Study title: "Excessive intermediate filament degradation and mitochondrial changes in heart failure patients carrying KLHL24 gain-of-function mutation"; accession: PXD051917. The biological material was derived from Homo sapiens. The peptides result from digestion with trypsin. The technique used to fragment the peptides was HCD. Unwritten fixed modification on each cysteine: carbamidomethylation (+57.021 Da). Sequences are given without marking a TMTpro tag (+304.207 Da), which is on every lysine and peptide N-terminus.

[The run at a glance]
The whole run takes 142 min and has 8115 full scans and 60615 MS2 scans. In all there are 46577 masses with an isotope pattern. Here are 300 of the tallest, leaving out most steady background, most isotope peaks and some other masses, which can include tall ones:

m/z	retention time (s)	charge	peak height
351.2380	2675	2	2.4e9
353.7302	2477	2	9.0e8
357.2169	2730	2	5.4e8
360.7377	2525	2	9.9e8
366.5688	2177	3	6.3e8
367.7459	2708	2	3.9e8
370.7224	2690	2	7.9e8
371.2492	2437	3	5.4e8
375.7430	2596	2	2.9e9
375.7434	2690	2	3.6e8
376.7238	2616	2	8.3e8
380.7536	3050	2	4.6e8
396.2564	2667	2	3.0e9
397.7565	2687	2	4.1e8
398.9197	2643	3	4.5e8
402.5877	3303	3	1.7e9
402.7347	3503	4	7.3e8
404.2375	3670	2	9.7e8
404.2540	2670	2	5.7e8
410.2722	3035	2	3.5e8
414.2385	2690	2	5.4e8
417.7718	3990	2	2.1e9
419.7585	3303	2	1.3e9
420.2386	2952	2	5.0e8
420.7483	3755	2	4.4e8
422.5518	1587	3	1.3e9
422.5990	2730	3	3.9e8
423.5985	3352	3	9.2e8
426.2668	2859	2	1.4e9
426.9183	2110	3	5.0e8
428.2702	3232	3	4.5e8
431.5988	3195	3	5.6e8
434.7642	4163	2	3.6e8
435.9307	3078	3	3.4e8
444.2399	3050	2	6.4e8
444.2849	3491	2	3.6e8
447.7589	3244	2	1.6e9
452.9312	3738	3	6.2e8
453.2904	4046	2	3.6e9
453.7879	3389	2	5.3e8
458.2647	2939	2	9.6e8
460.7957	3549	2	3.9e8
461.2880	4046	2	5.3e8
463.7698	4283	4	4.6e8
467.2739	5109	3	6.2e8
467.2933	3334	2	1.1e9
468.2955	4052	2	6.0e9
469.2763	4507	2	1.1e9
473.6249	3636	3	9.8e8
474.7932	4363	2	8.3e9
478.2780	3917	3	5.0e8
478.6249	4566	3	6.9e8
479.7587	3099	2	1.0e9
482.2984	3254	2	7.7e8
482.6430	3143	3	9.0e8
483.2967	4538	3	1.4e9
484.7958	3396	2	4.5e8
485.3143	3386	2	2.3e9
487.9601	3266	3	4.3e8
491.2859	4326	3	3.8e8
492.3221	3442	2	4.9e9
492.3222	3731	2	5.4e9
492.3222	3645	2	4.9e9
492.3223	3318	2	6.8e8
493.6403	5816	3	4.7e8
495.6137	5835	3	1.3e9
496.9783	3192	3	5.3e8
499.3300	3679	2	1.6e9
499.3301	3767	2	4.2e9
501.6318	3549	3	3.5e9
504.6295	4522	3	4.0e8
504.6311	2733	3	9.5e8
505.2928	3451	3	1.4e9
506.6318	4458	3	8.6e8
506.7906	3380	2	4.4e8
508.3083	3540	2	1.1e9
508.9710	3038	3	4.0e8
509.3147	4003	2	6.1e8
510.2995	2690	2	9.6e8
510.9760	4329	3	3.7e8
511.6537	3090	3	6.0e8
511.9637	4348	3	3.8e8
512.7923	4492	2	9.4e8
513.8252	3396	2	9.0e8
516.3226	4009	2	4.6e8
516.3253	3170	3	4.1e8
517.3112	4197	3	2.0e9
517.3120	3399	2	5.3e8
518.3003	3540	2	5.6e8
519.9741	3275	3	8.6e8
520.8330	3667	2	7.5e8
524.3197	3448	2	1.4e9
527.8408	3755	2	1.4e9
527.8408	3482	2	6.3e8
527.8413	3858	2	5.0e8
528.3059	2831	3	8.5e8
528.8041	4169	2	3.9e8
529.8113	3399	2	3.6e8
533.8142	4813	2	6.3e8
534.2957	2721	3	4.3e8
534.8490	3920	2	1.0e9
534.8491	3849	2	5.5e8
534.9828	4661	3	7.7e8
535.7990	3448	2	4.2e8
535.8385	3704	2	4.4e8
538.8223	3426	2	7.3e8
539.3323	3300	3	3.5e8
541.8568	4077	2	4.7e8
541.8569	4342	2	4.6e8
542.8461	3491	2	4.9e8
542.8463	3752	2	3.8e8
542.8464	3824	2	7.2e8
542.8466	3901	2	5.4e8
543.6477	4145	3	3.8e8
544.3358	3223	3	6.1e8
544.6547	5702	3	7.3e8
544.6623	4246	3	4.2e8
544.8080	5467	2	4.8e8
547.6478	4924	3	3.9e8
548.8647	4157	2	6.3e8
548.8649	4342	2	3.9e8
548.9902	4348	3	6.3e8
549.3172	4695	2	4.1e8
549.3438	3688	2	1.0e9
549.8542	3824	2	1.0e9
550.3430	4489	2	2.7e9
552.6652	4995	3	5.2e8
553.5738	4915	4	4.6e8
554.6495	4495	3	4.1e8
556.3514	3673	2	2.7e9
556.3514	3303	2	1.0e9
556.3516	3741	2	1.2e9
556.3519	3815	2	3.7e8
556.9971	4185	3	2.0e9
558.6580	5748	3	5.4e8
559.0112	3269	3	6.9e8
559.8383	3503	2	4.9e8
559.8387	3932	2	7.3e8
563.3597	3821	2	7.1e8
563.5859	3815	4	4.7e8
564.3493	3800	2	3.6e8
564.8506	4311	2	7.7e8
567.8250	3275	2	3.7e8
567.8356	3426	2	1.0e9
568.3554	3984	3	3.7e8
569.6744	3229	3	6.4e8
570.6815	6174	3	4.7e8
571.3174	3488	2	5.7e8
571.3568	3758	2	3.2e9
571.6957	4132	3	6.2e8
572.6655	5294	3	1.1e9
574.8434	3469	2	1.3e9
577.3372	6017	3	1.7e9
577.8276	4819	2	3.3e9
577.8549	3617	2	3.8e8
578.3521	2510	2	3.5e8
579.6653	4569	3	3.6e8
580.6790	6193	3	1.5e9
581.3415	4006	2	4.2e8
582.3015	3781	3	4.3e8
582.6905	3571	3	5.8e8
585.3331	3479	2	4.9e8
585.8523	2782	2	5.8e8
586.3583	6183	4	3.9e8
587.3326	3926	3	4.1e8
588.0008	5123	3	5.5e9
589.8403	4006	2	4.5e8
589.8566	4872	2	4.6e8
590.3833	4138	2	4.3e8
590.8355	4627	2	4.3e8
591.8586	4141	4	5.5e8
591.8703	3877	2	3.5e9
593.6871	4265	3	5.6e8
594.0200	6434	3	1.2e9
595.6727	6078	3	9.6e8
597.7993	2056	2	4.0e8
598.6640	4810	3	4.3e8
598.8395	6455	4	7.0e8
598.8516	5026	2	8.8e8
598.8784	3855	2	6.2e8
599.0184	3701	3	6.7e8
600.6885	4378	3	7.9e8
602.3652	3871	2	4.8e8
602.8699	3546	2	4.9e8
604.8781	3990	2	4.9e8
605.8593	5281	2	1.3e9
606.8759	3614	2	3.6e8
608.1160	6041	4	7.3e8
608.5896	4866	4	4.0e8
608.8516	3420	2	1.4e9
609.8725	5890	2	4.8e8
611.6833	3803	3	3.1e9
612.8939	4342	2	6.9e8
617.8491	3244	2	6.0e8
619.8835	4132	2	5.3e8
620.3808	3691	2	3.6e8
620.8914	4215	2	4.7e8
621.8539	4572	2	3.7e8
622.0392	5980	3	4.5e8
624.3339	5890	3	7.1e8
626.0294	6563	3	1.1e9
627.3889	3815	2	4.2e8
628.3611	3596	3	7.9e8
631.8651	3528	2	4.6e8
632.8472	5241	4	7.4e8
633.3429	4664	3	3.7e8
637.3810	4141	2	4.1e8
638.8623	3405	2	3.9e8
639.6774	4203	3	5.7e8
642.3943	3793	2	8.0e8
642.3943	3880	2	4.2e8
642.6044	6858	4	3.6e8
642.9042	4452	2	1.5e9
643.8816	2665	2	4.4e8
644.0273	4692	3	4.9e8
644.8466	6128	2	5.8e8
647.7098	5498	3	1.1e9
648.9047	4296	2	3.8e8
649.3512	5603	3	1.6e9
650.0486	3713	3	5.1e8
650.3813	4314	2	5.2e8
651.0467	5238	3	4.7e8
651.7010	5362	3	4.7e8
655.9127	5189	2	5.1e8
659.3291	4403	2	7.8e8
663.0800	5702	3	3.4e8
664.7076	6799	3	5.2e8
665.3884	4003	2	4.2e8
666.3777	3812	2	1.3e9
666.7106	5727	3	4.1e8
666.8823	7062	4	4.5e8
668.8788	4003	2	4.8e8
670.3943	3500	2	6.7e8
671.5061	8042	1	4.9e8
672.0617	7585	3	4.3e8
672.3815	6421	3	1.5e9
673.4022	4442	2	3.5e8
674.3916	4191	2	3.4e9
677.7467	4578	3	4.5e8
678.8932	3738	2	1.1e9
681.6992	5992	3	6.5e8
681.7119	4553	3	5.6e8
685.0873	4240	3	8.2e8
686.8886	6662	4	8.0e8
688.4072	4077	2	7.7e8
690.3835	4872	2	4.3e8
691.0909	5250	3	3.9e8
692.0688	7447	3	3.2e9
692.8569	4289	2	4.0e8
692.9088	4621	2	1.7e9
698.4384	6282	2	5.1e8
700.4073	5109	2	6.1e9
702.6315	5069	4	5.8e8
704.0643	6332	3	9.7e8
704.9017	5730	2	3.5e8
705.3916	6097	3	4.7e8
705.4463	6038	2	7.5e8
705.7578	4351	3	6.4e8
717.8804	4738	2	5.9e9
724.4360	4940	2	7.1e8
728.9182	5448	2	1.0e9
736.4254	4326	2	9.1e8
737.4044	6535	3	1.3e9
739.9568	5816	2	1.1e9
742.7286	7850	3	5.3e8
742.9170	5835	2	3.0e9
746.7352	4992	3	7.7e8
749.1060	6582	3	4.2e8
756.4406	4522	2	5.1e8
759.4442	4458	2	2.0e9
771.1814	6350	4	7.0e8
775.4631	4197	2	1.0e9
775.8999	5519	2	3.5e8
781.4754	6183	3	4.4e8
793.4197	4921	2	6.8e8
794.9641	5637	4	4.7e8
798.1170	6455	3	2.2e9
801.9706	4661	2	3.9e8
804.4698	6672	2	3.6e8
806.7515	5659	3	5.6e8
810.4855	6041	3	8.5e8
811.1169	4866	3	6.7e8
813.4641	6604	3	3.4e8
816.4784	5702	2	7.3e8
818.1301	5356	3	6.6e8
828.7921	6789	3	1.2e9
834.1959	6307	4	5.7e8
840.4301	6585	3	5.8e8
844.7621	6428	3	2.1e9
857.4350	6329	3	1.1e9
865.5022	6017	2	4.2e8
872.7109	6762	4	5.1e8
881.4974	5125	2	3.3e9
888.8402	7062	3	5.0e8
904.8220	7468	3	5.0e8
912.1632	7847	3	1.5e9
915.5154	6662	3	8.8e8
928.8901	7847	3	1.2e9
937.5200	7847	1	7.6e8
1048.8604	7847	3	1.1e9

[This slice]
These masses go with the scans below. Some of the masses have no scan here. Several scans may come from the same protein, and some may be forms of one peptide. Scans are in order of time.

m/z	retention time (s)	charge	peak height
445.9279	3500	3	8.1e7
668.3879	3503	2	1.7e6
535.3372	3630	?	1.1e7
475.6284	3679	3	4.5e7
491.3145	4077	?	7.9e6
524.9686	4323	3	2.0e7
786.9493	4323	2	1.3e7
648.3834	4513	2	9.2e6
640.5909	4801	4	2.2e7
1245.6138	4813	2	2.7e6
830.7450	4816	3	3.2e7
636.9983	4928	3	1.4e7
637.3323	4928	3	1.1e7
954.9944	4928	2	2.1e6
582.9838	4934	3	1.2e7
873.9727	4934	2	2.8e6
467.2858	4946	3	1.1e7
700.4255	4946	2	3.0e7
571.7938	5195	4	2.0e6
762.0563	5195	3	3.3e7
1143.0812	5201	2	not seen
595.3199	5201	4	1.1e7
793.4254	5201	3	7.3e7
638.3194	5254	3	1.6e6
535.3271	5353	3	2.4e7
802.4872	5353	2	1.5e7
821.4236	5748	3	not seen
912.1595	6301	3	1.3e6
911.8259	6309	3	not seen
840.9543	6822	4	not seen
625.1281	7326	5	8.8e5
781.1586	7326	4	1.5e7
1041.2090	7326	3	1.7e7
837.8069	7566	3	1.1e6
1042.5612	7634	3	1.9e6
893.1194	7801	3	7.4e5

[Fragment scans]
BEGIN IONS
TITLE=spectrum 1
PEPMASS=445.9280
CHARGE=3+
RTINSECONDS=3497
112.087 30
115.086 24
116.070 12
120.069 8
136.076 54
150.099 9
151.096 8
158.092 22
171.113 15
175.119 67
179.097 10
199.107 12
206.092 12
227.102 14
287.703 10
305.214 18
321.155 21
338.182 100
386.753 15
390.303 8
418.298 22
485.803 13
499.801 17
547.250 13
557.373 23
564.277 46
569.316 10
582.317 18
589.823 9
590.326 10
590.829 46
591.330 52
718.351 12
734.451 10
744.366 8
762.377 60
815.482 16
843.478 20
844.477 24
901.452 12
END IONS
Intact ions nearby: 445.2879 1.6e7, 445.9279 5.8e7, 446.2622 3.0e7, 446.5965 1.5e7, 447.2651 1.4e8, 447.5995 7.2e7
Proposed peptide: LRPTPEYR
Probability: 99%
Alternatives: none close
Labelled peaks: 338.18: y2, 175.12: y1, 762.38: y6, 136.08: imm(Y), 564.28: y4, 112.09: imm(R-NH3), 557.37: b2-NH3, 158.09: y1-NH3, 418.30: b1, 321.16: y2-NH3, 305.21: whole tag, 499.80: b6++, 171.11: int. PT-CO, 386.75: b4++, 227.10: int. PE, 547.25: y4-NH3, 901.45: y7-NH3, 199.11: int. PT, 287.70: b2++, 390.30: a1, 744.37: y6-H2O

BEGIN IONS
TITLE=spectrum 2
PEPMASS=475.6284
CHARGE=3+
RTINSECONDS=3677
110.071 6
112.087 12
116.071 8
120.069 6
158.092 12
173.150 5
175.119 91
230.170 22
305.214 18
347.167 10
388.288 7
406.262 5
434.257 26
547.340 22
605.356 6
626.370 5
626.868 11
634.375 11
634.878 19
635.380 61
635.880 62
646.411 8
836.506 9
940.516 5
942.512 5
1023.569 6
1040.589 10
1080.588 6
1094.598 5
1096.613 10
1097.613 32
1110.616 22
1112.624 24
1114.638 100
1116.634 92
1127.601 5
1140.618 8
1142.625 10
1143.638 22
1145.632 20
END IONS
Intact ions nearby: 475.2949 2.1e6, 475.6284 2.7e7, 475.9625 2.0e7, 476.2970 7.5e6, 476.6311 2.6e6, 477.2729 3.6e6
Proposed peptide: ELVKGDR
Probability: 99%
Alternatives: none close
Labelled peaks: 175.12: y1, 434.26: b1, 547.34: b2, 305.21: whole tag, 158.09: y1-NH3, 112.09: imm(R-NH3), 347.17: y3, 646.41: b3, 605.36: int. KGD, 406.26: a1

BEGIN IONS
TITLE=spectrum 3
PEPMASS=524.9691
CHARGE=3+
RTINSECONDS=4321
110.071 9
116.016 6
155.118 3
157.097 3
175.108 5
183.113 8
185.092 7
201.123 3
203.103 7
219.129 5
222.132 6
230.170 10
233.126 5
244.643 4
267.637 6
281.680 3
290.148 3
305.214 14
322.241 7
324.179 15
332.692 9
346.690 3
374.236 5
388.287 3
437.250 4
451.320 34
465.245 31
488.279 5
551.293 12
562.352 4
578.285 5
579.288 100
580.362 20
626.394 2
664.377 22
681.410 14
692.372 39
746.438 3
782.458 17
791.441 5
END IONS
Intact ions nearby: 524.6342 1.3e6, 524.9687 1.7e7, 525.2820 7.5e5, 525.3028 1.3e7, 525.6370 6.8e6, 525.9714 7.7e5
Proposed peptide: CNIVTTEK
Probability: 99%
Alternatives: none close
Labelled peaks: 579.29: b2, 692.37: b3, 451.32: y1, 465.25: b1, 664.38: a3, 580.36: y2, 782.46: y4, 305.21: whole tag, 681.41: y3, 551.29: a2, 332.69: y3-NH3++, 183.11: int. VT-H2O, 185.09: int. TT-H2O, 203.10: int. TT, 175.11: int. TT-CO, 791.44: b4, 562.35: y2-H2O, 437.25: a1, 281.68: y2-H2O++, 201.12: int. VT

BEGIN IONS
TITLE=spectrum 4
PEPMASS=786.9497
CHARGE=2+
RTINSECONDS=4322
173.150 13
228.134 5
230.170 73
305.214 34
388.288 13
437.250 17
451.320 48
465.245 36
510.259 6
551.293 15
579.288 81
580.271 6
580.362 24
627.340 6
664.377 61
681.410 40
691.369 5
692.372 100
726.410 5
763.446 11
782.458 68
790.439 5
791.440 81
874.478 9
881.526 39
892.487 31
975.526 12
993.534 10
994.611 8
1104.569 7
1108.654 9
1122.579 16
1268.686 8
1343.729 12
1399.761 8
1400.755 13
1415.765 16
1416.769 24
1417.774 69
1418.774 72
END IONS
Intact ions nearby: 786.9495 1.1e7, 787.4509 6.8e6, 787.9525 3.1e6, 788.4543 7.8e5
The same neutral mass as scan 3, in a different charge state and at about the same time. Recurring here: that scan's b1, b2, b3, b4, y1, y2, y3 and y4.
Proposed peptide: CNIVTTEK
Probability: 99%
Alternatives: none close
Labelled peaks: 692.37: b3, 791.44: b4, 579.29: b2, 782.46: y4, 664.38: a3, 451.32: y1, 681.41: y3, 881.53: y5, 465.25: b1, 305.21: whole tag, 892.49: b5, 580.36: y2, 437.25: a1, 1122.58: b7, 551.29: a2, 975.53: b6-H2O, 763.45: a4, 993.53: b6, 874.48: b5-H2O, 1108.65: y7, 994.61: y6, 1104.57: b7-H2O, 228.13: int. NI

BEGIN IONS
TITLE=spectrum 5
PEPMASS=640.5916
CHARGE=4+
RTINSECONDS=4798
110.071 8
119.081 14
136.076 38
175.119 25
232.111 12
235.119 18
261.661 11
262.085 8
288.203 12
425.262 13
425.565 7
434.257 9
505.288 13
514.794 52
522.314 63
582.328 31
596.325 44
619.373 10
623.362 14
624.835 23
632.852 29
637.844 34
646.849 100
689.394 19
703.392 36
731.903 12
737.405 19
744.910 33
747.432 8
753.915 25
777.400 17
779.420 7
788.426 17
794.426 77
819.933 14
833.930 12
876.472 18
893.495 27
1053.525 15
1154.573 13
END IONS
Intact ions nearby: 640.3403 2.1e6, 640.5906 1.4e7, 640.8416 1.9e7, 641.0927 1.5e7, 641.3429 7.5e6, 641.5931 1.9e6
Proposed peptide: EIRPGGNYTITCVGNTPHLR
Probability: 99%
Alternatives: none close
Labelled peaks: 646.85: b9++, 794.43: y7, 522.31: y4, 514.79: b7++, 596.33: b8++, 136.08: imm(Y), 703.39: b10++, 637.84: b9-H2O++, 744.91: b11-H2O++, 893.50: y8, 175.12: y1, 753.92: b11++, 737.41: y6, 235.12: int. PH, 876.47: y8-NH3, 777.40: y7-NH3, 1053.53: y9, 623.36: y5, 505.29: y4-NH3, 425.26: y3, 1154.57: y10, 288.20: y2, 833.93: b12++, 261.66: y4++, 434.26: b1, 110.07: imm(H), 262.09: int. TC

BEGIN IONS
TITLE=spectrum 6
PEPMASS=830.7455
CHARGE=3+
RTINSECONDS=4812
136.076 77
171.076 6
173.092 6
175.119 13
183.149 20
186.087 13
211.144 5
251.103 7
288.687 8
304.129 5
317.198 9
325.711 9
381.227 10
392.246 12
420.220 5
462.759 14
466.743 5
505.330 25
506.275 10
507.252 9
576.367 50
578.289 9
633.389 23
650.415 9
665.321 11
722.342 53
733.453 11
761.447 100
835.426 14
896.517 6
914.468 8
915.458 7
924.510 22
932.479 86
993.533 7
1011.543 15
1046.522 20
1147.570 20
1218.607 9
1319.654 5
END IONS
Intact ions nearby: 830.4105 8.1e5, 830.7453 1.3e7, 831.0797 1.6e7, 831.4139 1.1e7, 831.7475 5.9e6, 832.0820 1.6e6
Proposed peptide: SLAGQYSCTATNPIGSASSSAR
Probability: 99%
Alternatives: none close
Labelled peaks: 761.45: b5, 932.48: y10, 136.08: imm(Y), 722.34: y8, 576.37: b3, 505.33: b2, 633.39: b4, 924.51: b6, 183.15: int. PI-CO, 1046.52: y11, 1147.57: y12, 1011.54: b7, 835.43: y9, 175.12: y1, 186.09: int. GQ, 392.25: b1, 733.45: a5, 665.32: y7, 578.29: y6, 507.25: y5, 1218.61: y13, 914.47: y10-H2O, 993.53: b7-H2O, 915.46: y10-NH3, 251.10: int. YS, 173.09: int. TA, 896.52: a6, 1319.65: y14, 420.22: y4, 466.74: y10++, 211.14: int. PI

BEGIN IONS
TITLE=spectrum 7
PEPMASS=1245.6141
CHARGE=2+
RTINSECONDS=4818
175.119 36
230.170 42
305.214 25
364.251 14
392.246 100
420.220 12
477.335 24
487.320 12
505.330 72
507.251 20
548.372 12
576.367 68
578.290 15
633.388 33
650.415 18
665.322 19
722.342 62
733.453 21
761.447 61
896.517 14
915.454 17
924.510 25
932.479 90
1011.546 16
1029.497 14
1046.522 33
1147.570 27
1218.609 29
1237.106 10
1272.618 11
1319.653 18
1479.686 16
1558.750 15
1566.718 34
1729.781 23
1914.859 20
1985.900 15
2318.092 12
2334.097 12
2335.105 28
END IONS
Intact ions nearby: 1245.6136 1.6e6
The same neutral mass as scan 6, at another charge and at about the same time. Shared peaks include scan 6's y6, y7, y8, y10, y11, y12, y13 and y14.
Proposed peptide: SLAGQYSCTATNPIGSASSSAR
Probability: 99%
Alternatives: none close
Labelled peaks: 392.25: b1, 932.48: y10, 505.33: b2, 576.37: b3, 722.34: y8, 761.45: b5, 175.12: y1, 1566.72: y16, 633.39: b4, 1046.52: y11, 1218.61: y13, 1147.57: y12, 305.21: whole tag, 924.51: b6, 477.34: a2, 1729.78: y17, 733.45: a5, 507.25: y5, 1914.86: y19, 665.32: y7, 1319.65: y14, 915.45: y10-NH3, 1479.69: y15, 1011.55: b7, 1558.75: b12, 578.29: y6, 1985.90: y20, 1029.50: y11-NH3, 896.52: a6, 364.25: a1, 487.32: b2-H2O, 420.22: y4, 548.37: a3, 1272.62: b9, 1237.11: parent-NH3++

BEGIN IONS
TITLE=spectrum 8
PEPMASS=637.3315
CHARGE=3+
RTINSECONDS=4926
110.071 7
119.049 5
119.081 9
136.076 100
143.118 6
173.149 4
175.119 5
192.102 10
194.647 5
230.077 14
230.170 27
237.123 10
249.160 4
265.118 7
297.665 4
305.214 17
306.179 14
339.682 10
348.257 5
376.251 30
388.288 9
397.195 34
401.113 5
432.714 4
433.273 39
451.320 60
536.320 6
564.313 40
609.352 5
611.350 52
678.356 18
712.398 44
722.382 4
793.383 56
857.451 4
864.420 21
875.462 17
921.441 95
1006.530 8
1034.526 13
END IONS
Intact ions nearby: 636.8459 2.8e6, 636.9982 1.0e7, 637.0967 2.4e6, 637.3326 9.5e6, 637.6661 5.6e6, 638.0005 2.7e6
Proposed peptide: AGMNDAGLYTCK selected as M+1
Probability: 99%
Alternatives: none close
Labelled peaks: 136.08: imm(Y), 921.44: b7, 451.32: y1, 793.38: b5, 611.35: y2, 712.40: y3, 564.31: b3, 433.27: b2, 376.25: b1, 864.42: b6, 678.36: b4, 305.21: whole tag, 875.46: y4, 306.18: y2++, 230.08: int. ND, 1034.53: b8, 237.12: int. YT-CO, 1006.53: a8, 265.12: int. YT, 536.32: a3, 348.26: a1, 297.67: y2-NH3++, 857.45: y4-H2O

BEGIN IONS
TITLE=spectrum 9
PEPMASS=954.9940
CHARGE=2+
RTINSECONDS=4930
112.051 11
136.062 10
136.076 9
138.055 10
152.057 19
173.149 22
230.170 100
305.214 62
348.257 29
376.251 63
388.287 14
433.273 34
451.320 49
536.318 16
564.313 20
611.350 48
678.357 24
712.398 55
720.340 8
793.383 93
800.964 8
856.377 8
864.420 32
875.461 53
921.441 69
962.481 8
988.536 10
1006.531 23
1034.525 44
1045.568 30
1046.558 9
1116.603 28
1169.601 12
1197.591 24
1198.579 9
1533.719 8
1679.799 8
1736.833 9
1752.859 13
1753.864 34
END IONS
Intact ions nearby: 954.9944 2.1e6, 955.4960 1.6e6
Proposed peptide: AGMNDAGLYTCK
Probability: 99%
Alternatives: none close
Labelled peaks: 793.38: b5, 921.44: b7, 376.25: b1, 305.21: whole tag, 712.40: y3, 875.46: y4, 451.32: y1, 611.35: y2, 1034.53: b8, 433.27: b2, 864.42: b6, 1045.57: y6, 348.26: a1, 1116.60: y7, 1197.59: b9, 678.36: b4, 1006.53: a8, 564.31: b3, 536.32: a3, 1169.60: a9, 988.54: y5, 136.08: imm(Y)

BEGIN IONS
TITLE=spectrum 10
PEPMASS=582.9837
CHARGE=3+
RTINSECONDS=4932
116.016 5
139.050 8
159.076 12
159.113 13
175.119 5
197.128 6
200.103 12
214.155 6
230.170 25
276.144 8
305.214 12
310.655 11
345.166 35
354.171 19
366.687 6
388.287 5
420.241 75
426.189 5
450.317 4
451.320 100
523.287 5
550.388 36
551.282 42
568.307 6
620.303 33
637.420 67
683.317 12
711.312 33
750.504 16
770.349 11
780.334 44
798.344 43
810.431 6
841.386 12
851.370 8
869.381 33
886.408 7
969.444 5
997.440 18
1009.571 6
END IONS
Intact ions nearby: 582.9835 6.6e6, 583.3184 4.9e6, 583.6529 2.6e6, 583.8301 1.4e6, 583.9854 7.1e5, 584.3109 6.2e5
Proposed peptide: DMCSAQLSVK
Probability: 99%
Alternatives: none close
Labelled peaks: 451.32: y1, 420.24: b1, 637.42: y3, 780.33: b4-H2O, 798.34: b4, 551.28: b2, 550.39: y2, 869.38: b5, 711.31: b3, 997.44: b6, 750.50: y4, 841.39: a5, 683.32: a3, 159.08: int. SA, 200.10: int. AQ, 305.21: whole tag, 770.35: a4, 851.37: b5-H2O, 969.44: a6, 523.29: a2

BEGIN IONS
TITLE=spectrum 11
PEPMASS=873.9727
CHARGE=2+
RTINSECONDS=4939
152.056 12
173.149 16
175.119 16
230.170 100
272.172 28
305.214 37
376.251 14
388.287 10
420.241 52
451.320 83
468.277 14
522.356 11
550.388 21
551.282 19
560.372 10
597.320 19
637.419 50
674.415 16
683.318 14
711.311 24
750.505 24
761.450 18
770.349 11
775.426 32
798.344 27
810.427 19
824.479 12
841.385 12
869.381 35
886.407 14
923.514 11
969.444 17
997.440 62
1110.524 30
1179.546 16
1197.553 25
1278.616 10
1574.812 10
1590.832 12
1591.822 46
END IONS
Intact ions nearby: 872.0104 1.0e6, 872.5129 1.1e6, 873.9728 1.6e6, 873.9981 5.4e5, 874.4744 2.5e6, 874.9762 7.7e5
Same neutral mass as scan 10, at another charge and at about the same time. Shared peaks include that scan's b3, b4, b5, b6, y1, y2, y3 and y4.
Proposed peptide: DMCSAQLSVK
Probability: 99%
Alternatives: none close
Labelled peaks: 451.32: y1, 997.44: b6, 420.24: b1, 637.42: y3, 305.21: whole tag, 869.38: b5, 1110.52: b7, 798.34: b4, 1197.55: b8, 750.51: y4, 711.31: b3, 550.39: y2, 551.28: b2, 969.44: a6, 1179.55: b8-H2O, 683.32: a3, 841.39: a5, 770.35: a4, 1278.62: b9-H2O

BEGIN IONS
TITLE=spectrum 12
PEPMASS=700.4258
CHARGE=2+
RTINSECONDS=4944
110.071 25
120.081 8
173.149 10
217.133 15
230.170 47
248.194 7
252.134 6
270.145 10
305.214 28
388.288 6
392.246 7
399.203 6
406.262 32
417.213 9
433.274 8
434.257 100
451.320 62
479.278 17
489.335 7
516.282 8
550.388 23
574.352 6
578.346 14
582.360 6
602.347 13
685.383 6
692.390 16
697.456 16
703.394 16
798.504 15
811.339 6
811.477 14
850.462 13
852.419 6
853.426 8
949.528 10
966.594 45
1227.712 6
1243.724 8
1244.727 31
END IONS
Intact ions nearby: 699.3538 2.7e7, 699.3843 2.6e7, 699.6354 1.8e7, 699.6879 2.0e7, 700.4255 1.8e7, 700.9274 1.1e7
Proposed peptide: EPATFVK
Probability: 99%
Alternatives: none close
Labelled peaks: 434.26: b1, 451.32: y1, 966.59: y6, 406.26: a1, 305.21: whole tag, 550.39: y2, 697.46: y3, 703.39: b4, 798.50: y4, 602.35: b3, 850.46: b5, 270.15: int. PAT, 949.53: b6, 417.21: int. PATF, 120.08: imm(F), 516.28: int. PATFV, 574.35: a3, 685.38: b4-H2O, 252.13: int. PAT-H2O

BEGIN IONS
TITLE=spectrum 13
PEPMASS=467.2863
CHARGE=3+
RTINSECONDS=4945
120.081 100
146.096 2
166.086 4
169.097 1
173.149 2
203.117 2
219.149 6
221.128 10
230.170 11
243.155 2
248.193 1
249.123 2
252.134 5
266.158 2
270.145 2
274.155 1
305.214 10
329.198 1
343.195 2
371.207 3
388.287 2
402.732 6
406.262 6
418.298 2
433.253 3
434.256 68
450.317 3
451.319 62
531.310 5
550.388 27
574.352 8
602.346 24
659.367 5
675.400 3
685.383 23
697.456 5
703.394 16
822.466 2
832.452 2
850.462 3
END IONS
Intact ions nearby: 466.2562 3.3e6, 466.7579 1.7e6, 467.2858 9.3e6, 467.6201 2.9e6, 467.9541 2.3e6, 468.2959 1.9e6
The same neutral mass as scan 12, at another charge and at about the same time. Recurring here: scan 12's b1, b3, b4, b5, y1, y2 and y3.
Proposed peptide: EPATFVK
Probability: 99%
Alternatives: none close
Labelled peaks: 120.08: imm(F), 434.26: b1, 451.32: y1, 550.39: y2, 602.35: b3, 685.38: b4-H2O, 703.39: b4, 221.13: int. TF-CO, 305.21: whole tag, 574.35: a3, 406.26: a1, 252.13: int. PAT-H2O, 531.31: b2, 697.46: y3, 675.40: a4, 850.46: b5, 249.12: int. TF, 822.47: a5, 270.15: int. PAT, 832.45: b5-H2O, 169.10: int. PA

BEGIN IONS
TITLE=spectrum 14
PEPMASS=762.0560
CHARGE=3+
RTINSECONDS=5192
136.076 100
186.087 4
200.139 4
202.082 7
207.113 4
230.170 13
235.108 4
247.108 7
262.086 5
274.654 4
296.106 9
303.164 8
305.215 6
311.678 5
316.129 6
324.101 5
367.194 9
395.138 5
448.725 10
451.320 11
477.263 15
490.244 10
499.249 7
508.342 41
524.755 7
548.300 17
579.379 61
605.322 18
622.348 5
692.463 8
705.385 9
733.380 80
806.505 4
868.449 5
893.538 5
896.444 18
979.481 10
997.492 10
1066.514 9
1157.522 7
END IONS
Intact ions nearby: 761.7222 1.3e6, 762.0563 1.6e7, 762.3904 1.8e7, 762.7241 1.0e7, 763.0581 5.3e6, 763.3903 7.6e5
Proposed peptide: GDAGQYTCYASNIAGK
Probability: 99%
Alternatives: none close
Labelled peaks: 136.08: imm(Y), 733.38: b5, 579.38: y3, 508.34: y2, 896.44: b6, 605.32: b4, 548.30: b3, 477.26: b2, 451.32: y1, 997.49: b7, 979.48: b7-H2O, 296.11: int. CY-CO, 705.39: a5, 692.46: y4, 1157.52: b8, 202.08: int. SN, 305.22: whole tag, 324.10: int. CY, 868.45: a6, 893.54: y6, 262.09: int. TC, 395.14: int. CYA, 207.11: int. YA-CO, 186.09: int. GQ, 806.51: y5, 235.11: int. YA

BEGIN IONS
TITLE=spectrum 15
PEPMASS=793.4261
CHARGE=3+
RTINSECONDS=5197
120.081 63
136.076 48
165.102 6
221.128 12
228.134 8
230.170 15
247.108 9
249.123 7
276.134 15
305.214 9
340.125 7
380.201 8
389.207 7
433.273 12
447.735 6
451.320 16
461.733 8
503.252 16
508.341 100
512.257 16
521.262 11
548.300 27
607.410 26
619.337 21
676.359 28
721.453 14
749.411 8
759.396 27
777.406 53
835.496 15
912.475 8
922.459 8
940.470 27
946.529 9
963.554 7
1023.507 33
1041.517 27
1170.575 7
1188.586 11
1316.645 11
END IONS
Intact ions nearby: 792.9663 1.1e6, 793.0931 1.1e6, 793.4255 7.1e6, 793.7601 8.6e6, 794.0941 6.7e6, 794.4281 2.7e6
Proposed peptide: QDAGTYTFQVQNNVGK
Probability: 99%
Alternatives: none close
Labelled peaks: 508.34: y2, 120.08: imm(F), 777.41: b5, 136.08: imm(Y), 1023.51: b7-H2O, 676.36: b4, 759.40: b5-H2O, 940.47: b6, 548.30: b2, 1041.52: b7, 607.41: y3, 619.34: b3, 451.32: y1, 276.13: int. FQ, 835.50: y5, 721.45: y4, 221.13: int. TF-CO, 433.27: b1, 1316.65: b9, 1188.59: b8, 305.21: whole tag, 946.53: y6-NH3, 922.46: b6-H2O, 228.13: int. QV, 912.48: a6, 749.41: a5, 249.12: int. TF, 963.55: y6, 1170.58: b8-H2O

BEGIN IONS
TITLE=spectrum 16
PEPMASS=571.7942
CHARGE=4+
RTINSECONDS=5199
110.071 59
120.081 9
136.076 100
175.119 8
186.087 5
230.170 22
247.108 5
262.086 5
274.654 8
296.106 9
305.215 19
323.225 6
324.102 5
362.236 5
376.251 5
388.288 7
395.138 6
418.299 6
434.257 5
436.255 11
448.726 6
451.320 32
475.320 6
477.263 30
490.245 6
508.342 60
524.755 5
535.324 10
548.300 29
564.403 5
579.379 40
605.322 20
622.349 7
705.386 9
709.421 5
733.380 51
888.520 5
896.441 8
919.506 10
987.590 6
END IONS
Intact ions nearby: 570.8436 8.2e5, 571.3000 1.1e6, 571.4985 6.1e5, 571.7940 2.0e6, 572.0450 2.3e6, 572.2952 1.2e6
The same neutral mass as scan 14, in a different charge state and at about the same time. The peaks in common include scan 14's b2, b3, b4, b5, b6, y1, y2 and y3.
Proposed peptide: GDAGQYTCYASNIAGK
Probability: 99%
Alternatives: none close
Labelled peaks: 136.08: imm(Y), 508.34: y2, 733.38: b5, 579.38: y3, 451.32: y1, 477.26: b2, 548.30: b3, 605.32: b4, 305.22: whole tag, 296.11: int. CY-CO, 705.39: a5, 896.44: b6, 395.14: int. CYA, 262.09: int. TC, 186.09: int. GQ, 324.10: int. CY, 362.24: b1

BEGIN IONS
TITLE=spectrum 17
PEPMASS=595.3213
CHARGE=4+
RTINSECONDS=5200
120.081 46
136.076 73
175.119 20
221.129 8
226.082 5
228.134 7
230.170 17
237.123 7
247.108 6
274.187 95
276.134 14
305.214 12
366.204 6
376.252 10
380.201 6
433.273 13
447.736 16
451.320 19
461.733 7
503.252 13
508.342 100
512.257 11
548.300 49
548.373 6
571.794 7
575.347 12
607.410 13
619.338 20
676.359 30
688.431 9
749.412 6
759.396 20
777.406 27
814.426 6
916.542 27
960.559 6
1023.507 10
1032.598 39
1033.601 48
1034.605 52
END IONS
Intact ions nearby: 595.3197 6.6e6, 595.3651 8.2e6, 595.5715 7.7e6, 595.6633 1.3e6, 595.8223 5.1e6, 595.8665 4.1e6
The same neutral mass as scan 15, in a different charge state and at about the same time. Recurring here: that scan's b1, b2, b3, b4, b5, y1, y2 and y3.
Proposed peptide: QDAGTYTFQVQNNVGK
Probability: 99%
Alternatives: none close
Labelled peaks: 508.34: y2, 136.08: imm(Y), 548.30: b2, 120.08: imm(F), 676.36: b4, 777.41: b5, 759.40: b5-H2O, 619.34: b3, 451.32: y1, 276.13: int. FQ, 607.41: y3, 433.27: b1, 305.21: whole tag, 1023.51: b7-H2O, 228.13: int. QV, 749.41: a5

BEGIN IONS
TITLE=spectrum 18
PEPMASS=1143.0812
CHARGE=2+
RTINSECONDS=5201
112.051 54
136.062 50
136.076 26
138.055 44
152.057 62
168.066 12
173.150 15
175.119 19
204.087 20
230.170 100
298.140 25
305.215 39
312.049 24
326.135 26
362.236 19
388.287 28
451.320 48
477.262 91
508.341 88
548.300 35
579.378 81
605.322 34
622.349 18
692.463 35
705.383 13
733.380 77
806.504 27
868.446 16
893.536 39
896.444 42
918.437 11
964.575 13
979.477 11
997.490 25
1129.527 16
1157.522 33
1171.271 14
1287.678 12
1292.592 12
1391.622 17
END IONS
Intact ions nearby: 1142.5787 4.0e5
Proposed peptide: GDAGQYTCYASNIAGK selected as M+1
Probability: 99%
Alternatives: none close
Labelled peaks: 477.26: b2, 508.34: y2, 579.38: y3, 733.38: b5, 451.32: y1, 896.44: b6, 305.22: whole tag, 893.54: y6, 692.46: y4, 548.30: b3, 605.32: b4, 1157.52: b8, 806.50: y5, 136.08: imm(Y), 997.49: b7, 362.24: b1, 1391.62: b10, 1129.53: a8, 868.45: a6, 705.38: a5, 964.58: y7, 1287.68: y9, 979.48: b7-H2O

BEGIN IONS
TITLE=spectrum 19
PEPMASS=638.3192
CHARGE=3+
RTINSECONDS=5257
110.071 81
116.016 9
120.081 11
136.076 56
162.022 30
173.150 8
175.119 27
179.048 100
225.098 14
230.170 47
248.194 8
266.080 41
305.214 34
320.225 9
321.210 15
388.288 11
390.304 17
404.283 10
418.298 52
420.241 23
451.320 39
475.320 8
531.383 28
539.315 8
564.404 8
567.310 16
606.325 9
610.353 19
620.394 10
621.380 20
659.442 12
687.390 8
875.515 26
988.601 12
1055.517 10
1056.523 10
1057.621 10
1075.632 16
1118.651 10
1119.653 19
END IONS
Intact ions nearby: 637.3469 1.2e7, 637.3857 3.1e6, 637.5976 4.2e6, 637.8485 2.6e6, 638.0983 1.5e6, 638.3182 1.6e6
Proposed peptide: ILQTDLSHSGQYSC
Probability: 99%
Alternatives: none close
Labelled peaks: 179.05: y1, 110.07: imm(H), 136.08: imm(Y), 418.30: b1, 266.08: y2, 305.21: whole tag, 531.38: b2, 875.52: b5, 390.30: a1, 1075.63: b7, 225.10: int. SH, 659.44: b3, 988.60: b6, 1057.62: b7-H2O

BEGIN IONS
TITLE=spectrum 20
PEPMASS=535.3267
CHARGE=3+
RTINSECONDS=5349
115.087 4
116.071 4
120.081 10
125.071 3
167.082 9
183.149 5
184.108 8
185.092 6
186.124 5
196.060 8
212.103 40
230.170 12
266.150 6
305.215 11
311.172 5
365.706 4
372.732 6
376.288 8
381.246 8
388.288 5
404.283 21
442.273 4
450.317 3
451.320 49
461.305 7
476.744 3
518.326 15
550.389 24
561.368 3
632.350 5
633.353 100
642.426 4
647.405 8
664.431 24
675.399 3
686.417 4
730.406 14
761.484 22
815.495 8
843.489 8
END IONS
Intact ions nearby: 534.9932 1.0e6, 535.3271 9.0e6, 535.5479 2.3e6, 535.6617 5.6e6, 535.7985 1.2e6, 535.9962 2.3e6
Proposed peptide: VGGDPIPNVK
Probability: 99%
Alternatives: none close
Labelled peaks: 633.35: b4, 451.32: y1, 212.10: int. PN, 550.39: y2, 664.43: y3, 761.48: y4, 404.28: b1, 518.33: b3, 730.41: b5, 305.22: whole tag, 381.25: y4++, 815.50: a6, 184.11: int. PN-CO, 647.41: y3-NH3, 376.29: a1, 843.49: b6, 461.31: b2, 372.73: y4-NH3++, 311.17: int. PNV

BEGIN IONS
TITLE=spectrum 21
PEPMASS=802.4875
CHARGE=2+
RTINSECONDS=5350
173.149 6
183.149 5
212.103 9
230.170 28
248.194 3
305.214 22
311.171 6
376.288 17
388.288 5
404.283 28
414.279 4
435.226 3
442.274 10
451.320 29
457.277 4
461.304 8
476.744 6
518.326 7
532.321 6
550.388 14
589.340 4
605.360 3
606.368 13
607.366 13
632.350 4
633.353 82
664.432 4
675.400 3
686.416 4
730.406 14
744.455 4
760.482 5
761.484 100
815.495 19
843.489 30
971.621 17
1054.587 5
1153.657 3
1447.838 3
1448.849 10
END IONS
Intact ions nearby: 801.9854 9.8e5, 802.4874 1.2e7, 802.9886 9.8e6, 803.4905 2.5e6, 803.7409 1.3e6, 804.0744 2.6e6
Same neutral mass as scan 20, in a different charge state and at about the same time. Recurring here: that scan's b3, b4, b5, b6, y1, y2, y3 and y4.
Proposed peptide: VGGDPIPNVK
Probability: 99%
Alternatives: none close
Labelled peaks: 761.48: y4, 633.35: b4, 843.49: b6, 451.32: y1, 404.28: b1, 305.21: whole tag, 815.50: a6, 376.29: a1, 971.62: y6, 550.39: y2, 730.41: b5, 212.10: int. PN, 461.30: b2, 518.33: b3, 311.17: int. PNV, 1054.59: b8, 744.46: y4-NH3, 664.43: y3, 605.36: a4, 1153.66: b9

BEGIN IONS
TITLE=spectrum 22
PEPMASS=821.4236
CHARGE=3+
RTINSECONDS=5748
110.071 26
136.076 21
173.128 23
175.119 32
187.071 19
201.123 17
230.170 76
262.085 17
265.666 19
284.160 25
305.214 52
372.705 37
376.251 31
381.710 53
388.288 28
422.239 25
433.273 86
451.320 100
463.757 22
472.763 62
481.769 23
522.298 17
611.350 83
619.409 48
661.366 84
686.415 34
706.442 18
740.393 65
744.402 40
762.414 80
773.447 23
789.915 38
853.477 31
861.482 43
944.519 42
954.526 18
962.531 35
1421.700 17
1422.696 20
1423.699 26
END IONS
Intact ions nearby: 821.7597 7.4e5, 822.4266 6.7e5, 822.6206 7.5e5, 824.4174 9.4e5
Proposed peptide: AGPMTVTVGETCTLECK
Probability: 99%
Alternatives: none close
Labelled peaks: 451.32: y1, 433.27: b2, 661.37: b4, 611.35: y2, 762.41: b5, 740.39: y3, 305.21: whole tag, 861.48: b6, 944.52: b7-H2O, 744.40: b5-H2O, 962.53: b7, 853.48: y4, 376.25: b1, 173.13: int. TV-CO, 187.07: int. GE, 954.53: y5, 201.12: int. TV, 262.09: int. TC

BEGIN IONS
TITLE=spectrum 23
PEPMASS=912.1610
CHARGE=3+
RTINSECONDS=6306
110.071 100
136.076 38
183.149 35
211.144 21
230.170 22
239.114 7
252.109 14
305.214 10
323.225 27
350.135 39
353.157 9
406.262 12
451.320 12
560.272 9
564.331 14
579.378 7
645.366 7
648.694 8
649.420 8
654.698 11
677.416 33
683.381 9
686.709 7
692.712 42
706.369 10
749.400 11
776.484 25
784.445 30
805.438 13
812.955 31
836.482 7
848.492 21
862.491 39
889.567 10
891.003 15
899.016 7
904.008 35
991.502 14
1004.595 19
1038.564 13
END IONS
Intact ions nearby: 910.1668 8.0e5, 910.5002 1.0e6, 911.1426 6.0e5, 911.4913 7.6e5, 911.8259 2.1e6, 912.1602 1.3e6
Proposed peptide: AENSVGEVSASTFLTVQEQK selected as M+2
Probability: 80%
Alternatives: none close
Labelled peaks: 991.50: b7, 805.44: b5, 451.32: y1, 305.21: whole tag, 706.37: b4, 579.38: y2, 836.48: y4

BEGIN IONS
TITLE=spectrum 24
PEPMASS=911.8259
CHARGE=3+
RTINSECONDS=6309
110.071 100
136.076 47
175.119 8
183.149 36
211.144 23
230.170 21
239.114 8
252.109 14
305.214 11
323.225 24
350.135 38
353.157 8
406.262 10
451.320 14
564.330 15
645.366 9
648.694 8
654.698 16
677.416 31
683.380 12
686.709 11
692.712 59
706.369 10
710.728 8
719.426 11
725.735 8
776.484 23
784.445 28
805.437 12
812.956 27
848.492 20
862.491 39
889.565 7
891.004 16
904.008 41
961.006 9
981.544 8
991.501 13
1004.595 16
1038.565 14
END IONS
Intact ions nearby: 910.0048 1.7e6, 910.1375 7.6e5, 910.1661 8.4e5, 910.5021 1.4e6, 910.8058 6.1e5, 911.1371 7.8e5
Proposed peptide: AENSVGEVSASTFLTVQEQK selected as M+1
Probability: 60%
Alternatives: none close
Labelled peaks: 862.49: y13-H2O++, 812.96: y12-H2O++, 451.32: y1, 991.50: b7, 805.44: b5, 305.21: whole tag, 706.37: b4

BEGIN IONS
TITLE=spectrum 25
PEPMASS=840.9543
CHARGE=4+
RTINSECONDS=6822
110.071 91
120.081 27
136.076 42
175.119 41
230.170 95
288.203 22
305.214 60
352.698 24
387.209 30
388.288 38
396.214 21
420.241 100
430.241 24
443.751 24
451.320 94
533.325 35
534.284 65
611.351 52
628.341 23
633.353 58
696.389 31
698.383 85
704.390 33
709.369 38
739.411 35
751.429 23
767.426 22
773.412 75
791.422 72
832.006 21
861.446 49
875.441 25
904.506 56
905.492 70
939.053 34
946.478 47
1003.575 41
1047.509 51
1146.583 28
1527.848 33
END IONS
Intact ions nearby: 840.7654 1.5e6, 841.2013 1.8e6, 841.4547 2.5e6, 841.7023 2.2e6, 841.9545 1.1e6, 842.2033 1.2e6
Proposed peptide: NNVASLVINKVDHSDVGEYSCK
Probability: 90%
Alternatives: none close
Labelled peaks: 451.32: y1, 110.07: imm(H), 698.38: y3, 773.41: b5-NH3, 305.21: whole tag, 611.35: y2, 1047.51: y6, 861.45: y4, 136.08: imm(Y), 1146.58: y7

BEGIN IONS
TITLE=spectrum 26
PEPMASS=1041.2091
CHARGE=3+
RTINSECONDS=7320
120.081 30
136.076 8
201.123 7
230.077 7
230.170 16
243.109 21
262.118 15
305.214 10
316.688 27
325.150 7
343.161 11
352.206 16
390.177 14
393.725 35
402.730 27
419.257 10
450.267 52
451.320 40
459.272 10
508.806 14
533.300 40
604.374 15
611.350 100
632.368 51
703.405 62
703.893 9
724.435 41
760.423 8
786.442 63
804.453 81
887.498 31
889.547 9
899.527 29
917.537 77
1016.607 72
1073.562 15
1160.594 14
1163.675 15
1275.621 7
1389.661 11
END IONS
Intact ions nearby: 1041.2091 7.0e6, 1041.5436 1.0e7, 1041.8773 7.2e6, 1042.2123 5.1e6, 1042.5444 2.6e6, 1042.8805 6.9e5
Proposed peptide: NNVATLVFNQVDINDSGEYICK
Probability: 99%
Alternatives: none close
Labelled peaks: 611.35: y2, 804.45: b5, 917.54: b6, 1016.61: b7, 786.44: b5-H2O, 703.41: b4, 632.37: b3, 724.44: y3, 533.30: b2, 451.32: y1, 887.50: y4, 120.08: imm(F), 899.53: b6-H2O, 243.11: int. NQ, 1163.68: b8, 604.37: a3, 1073.56: y6, 262.12: int. FN, 1160.59: y7, 390.18: int. FNQ, 1389.66: y9, 343.16: int. QVD, 419.26: b1, 305.21: whole tag, 889.55: a6, 136.08: imm(Y), 1275.62: y8, 230.08: int. ND

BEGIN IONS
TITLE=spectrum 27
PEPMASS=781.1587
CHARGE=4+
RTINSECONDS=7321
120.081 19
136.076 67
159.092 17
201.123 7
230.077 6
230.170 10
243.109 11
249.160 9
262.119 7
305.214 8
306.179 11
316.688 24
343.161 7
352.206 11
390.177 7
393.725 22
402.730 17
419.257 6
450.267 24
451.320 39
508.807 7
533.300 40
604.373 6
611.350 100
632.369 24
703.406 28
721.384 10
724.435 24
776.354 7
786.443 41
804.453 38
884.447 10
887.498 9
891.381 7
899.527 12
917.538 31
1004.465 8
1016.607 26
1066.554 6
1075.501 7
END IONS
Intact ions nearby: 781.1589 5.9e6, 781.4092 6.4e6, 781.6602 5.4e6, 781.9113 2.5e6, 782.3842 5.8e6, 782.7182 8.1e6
The same neutral mass as scan 26, at another charge and at about the same time. Shared peaks include scan 26's b4, b5, b6, b7, y1, y2, y3 and y4.
Proposed peptide: NNVATLVFNQVDINDSGEYICK
Probability: 99%
Alternatives: none close
Labelled peaks: 611.35: y2, 136.08: imm(Y), 786.44: b5-H2O, 533.30: b2, 451.32: y1, 804.45: b5, 917.54: b6, 703.41: b4, 1016.61: b7, 632.37: b3, 724.44: y3, 120.08: imm(F), 899.53: b6-H2O, 306.18: y2++, 243.11: int. NQ, 887.50: y4, 305.21: whole tag, 390.18: int. FNQ, 262.12: int. FN, 343.16: int. QVD, 604.37: a3, 419.26: b1, 230.08: int. ND

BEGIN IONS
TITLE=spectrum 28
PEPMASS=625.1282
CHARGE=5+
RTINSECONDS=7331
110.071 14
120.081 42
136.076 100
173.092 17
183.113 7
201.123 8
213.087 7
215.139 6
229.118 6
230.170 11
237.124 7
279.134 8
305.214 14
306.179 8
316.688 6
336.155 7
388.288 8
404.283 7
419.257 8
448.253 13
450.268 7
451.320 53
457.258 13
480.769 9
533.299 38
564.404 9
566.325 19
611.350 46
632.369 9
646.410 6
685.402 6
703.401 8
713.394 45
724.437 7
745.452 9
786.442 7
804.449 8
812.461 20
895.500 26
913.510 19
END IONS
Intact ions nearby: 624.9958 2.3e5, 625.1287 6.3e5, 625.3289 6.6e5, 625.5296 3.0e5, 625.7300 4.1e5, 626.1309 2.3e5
Same neutral mass as scan 26, at another charge and at about the same time. Shared peaks include that scan's b1, b2, b3, b4, b5, y1, y2 and y3.
Proposed peptide: NNVATLVFNQVDINDSGEYICK
Probability: 90%
Alternatives: none close
Labelled peaks: 136.08: imm(Y), 451.32: y1, 611.35: y2, 120.08: imm(F), 533.30: b2, 173.09: int. AT, 305.21: whole tag, 632.37: b3, 419.26: b1, 703.40: b4, 201.12: int. DI-CO, 804.45: b5, 306.18: y2++, 786.44: b5-H2O, 724.44: y3, 229.12: int. DI, 215.14: int. TL, 685.40: b4-H2O

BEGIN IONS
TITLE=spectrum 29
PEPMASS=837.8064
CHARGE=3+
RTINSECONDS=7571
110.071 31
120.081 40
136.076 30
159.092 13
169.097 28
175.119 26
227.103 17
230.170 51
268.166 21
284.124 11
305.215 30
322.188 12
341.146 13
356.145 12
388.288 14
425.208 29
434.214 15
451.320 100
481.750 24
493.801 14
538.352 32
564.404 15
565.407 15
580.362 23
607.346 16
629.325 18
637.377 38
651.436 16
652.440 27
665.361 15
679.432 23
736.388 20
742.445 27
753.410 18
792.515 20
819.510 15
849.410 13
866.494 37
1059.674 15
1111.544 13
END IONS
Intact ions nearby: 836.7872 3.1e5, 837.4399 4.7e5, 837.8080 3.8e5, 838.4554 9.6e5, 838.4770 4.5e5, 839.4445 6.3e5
Proposed peptide: ENM[Oxidation]ATLMVLEPAVIVEK
Probability: 90%
Alternatives: none close
Labelled peaks: 451.32: y1, 305.22: whole tag, 580.36: y2, 679.43: y3, 268.17: int. PAV, 792.52: y4, 1059.67: y7, 849.41: b5-H2O, 1111.54: b7

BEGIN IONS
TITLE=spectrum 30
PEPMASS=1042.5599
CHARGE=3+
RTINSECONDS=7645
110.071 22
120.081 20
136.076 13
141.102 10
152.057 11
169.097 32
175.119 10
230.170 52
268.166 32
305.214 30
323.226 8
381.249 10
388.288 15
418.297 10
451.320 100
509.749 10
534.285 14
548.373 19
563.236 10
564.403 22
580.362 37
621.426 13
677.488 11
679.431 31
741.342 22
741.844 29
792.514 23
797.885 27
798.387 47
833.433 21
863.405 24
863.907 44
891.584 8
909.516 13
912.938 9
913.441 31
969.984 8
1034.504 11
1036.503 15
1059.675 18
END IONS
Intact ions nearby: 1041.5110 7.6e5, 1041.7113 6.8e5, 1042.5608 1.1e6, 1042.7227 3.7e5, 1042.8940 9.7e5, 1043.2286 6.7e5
Compared with scan 29, the neutral mass is about 614.26 Da heavier. Recurring here: that scan's y1, y2, y3, y4 and y7.
Proposed peptide: NDGGMRENMATLMVLEPAVIVEK
Probability: 99%
Alternatives: none close
Labelled peaks: 451.32: y1, 798.39: b12++ isotope, 863.91: b13++ isotope, 580.36: y2, 268.17: int. PAV, 679.43: y3, 305.21: whole tag, 741.84: b11++ isotope, 797.89: b12++, 863.41: b13++, 792.51: y4, 741.34: b11++, 1059.68: y7, 534.29: b2, 381.25: int. PAVI, 912.94: b14++, 891.58: y5

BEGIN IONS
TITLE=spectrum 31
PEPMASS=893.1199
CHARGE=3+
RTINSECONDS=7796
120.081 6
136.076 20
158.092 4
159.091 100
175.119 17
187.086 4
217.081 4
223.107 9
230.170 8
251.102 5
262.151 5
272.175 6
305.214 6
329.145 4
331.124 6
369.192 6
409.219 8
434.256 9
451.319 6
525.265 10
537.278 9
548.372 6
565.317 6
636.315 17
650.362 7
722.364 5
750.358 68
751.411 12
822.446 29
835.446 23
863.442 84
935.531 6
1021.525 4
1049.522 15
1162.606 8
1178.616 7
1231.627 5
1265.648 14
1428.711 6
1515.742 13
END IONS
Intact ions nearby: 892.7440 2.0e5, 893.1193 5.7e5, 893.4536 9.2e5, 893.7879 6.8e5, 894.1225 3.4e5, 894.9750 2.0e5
Proposed peptide: ESDNIWISYSENIATLQFSR
Probability: 99%
Alternatives: none close
Labelled peaks: 159.09: imm(W), 863.44: b5, 750.36: b4, 822.45: y7, 835.45: a5, 136.08: imm(Y), 175.12: y1, 636.32: b3, 1049.52: b6, 1265.65: y11, 1515.74: y13, 751.41: y6, 537.28: y4, 223.11: int. SY-CO, 434.26: b1, 409.22: y3, 1162.61: b7, 1178.62: y10, 650.36: y5, 305.21: whole tag, 1428.71: y12, 331.12: int. SEN, 120.08: imm(F), 935.53: y8, 251.10: int. SY, 1231.63: b8-H2O, 262.15: y2, 722.36: a4, 1021.53: y17++, 217.08: int. SE, 158.09: y1-NH3

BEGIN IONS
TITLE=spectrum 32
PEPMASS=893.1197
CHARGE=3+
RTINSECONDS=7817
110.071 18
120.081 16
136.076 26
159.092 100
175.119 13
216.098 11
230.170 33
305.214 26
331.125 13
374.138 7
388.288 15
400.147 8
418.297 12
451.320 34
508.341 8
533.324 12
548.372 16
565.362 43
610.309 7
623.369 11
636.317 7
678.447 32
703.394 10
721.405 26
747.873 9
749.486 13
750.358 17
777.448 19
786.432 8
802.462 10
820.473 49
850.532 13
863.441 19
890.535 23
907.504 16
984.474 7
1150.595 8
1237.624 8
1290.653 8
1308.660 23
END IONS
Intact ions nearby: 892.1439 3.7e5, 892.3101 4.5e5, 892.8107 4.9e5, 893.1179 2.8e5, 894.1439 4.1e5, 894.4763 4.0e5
The same precursor as scan 31 and at about the same time. The peaks in common include scan 31's b3, b4, b5 and y1.
Proposed peptide: ESDNIWISYSENIATLQFSR
Probability: 60%
Alternatives: none close
Labelled peaks: 159.09: imm(W), 136.08: imm(Y), 305.21: whole tag, 863.44: b5, 750.36: b4, 120.08: imm(F), 175.12: y1, 331.13: int. SEN, 636.32: b3

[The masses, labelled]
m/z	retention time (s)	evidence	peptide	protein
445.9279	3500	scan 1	LRPTPEYR	TTN
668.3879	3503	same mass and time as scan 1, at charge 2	LRPTPEYR	TTN
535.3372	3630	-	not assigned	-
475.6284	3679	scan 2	ELVKGDR	TTN
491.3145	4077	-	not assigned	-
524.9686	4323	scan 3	CNIVTTEK	TTN
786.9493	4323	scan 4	CNIVTTEK	TTN
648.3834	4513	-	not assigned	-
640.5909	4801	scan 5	EIRPGGNYTITCVGNTPHLR	TTN
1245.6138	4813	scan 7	SLAGQYSCTATNPIGSASSSAR	TTN
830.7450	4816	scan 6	SLAGQYSCTATNPIGSASSSAR	TTN
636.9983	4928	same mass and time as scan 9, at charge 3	AGMNDAGLYTCK	TTN
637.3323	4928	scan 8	AGMNDAGLYTCK selected as M+1	TTN
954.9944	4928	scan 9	AGMNDAGLYTCK	TTN
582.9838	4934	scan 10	DMCSAQLSVK	TTN
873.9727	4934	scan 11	DMCSAQLSVK	TTN
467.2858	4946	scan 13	EPATFVK	TTN
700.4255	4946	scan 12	EPATFVK	TTN
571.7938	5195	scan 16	GDAGQYTCYASNIAGK	TTN
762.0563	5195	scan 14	GDAGQYTCYASNIAGK	TTN
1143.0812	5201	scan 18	GDAGQYTCYASNIAGK selected as M+1	TTN
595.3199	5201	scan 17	QDAGTYTFQVQNNVGK	TTN
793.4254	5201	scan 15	QDAGTYTFQVQNNVGK	TTN
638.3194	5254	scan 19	ILQTDLSHSGQYSC	TTN
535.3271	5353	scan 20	VGGDPIPNVK	TTN
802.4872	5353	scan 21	VGGDPIPNVK	TTN
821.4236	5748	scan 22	AGPMTVTVGETCTLECK	TTN
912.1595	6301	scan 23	AENSVGEVSASTFLTVQEQK selected as M+2 (uncertain)	TTN, if the peptide is right
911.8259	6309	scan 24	AENSVGEVSASTFLTVQEQK selected as M+1 (uncertain)	TTN, if the peptide is right
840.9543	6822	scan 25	NNVASLVINKVDHSDVGEYSCK	TTN
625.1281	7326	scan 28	NNVATLVFNQVDINDSGEYICK	TTN
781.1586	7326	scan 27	NNVATLVFNQVDINDSGEYICK	TTN
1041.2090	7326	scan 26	NNVATLVFNQVDINDSGEYICK	TTN
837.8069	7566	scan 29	ENM[Oxidation]ATLMVLEPAVIVEK	TTN
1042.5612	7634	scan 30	NDGGMRENMATLMVLEPAVIVEK	TTN
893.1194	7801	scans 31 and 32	ESDNIWISYSENIATLQFSR	TTN

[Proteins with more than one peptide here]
- Scans 1, 2, 3, 4, 5, 6, 7, 8, 9, 10, 11, 12, 13, 14, 15, 16, 17, 18, 19, 20, 21, 22, 25, 26, 27, 28, 29, 30 and 31: 18 peptides of Titin (TTN, Q8WZ42). These scans cover residues 6614-6653, 6696-6711, 6859-6865, 6959-6966, 7046-7053, 7161-7174, 7237-7256, 7279-7288, 7852-7858, 7999-8020, 8204-8219, 8462-8481, 8940-8961, 9049-9070, 9239-9250 and 9404-9413 of its 34350 residues. Scans 23, 24 and 32 may belong here too.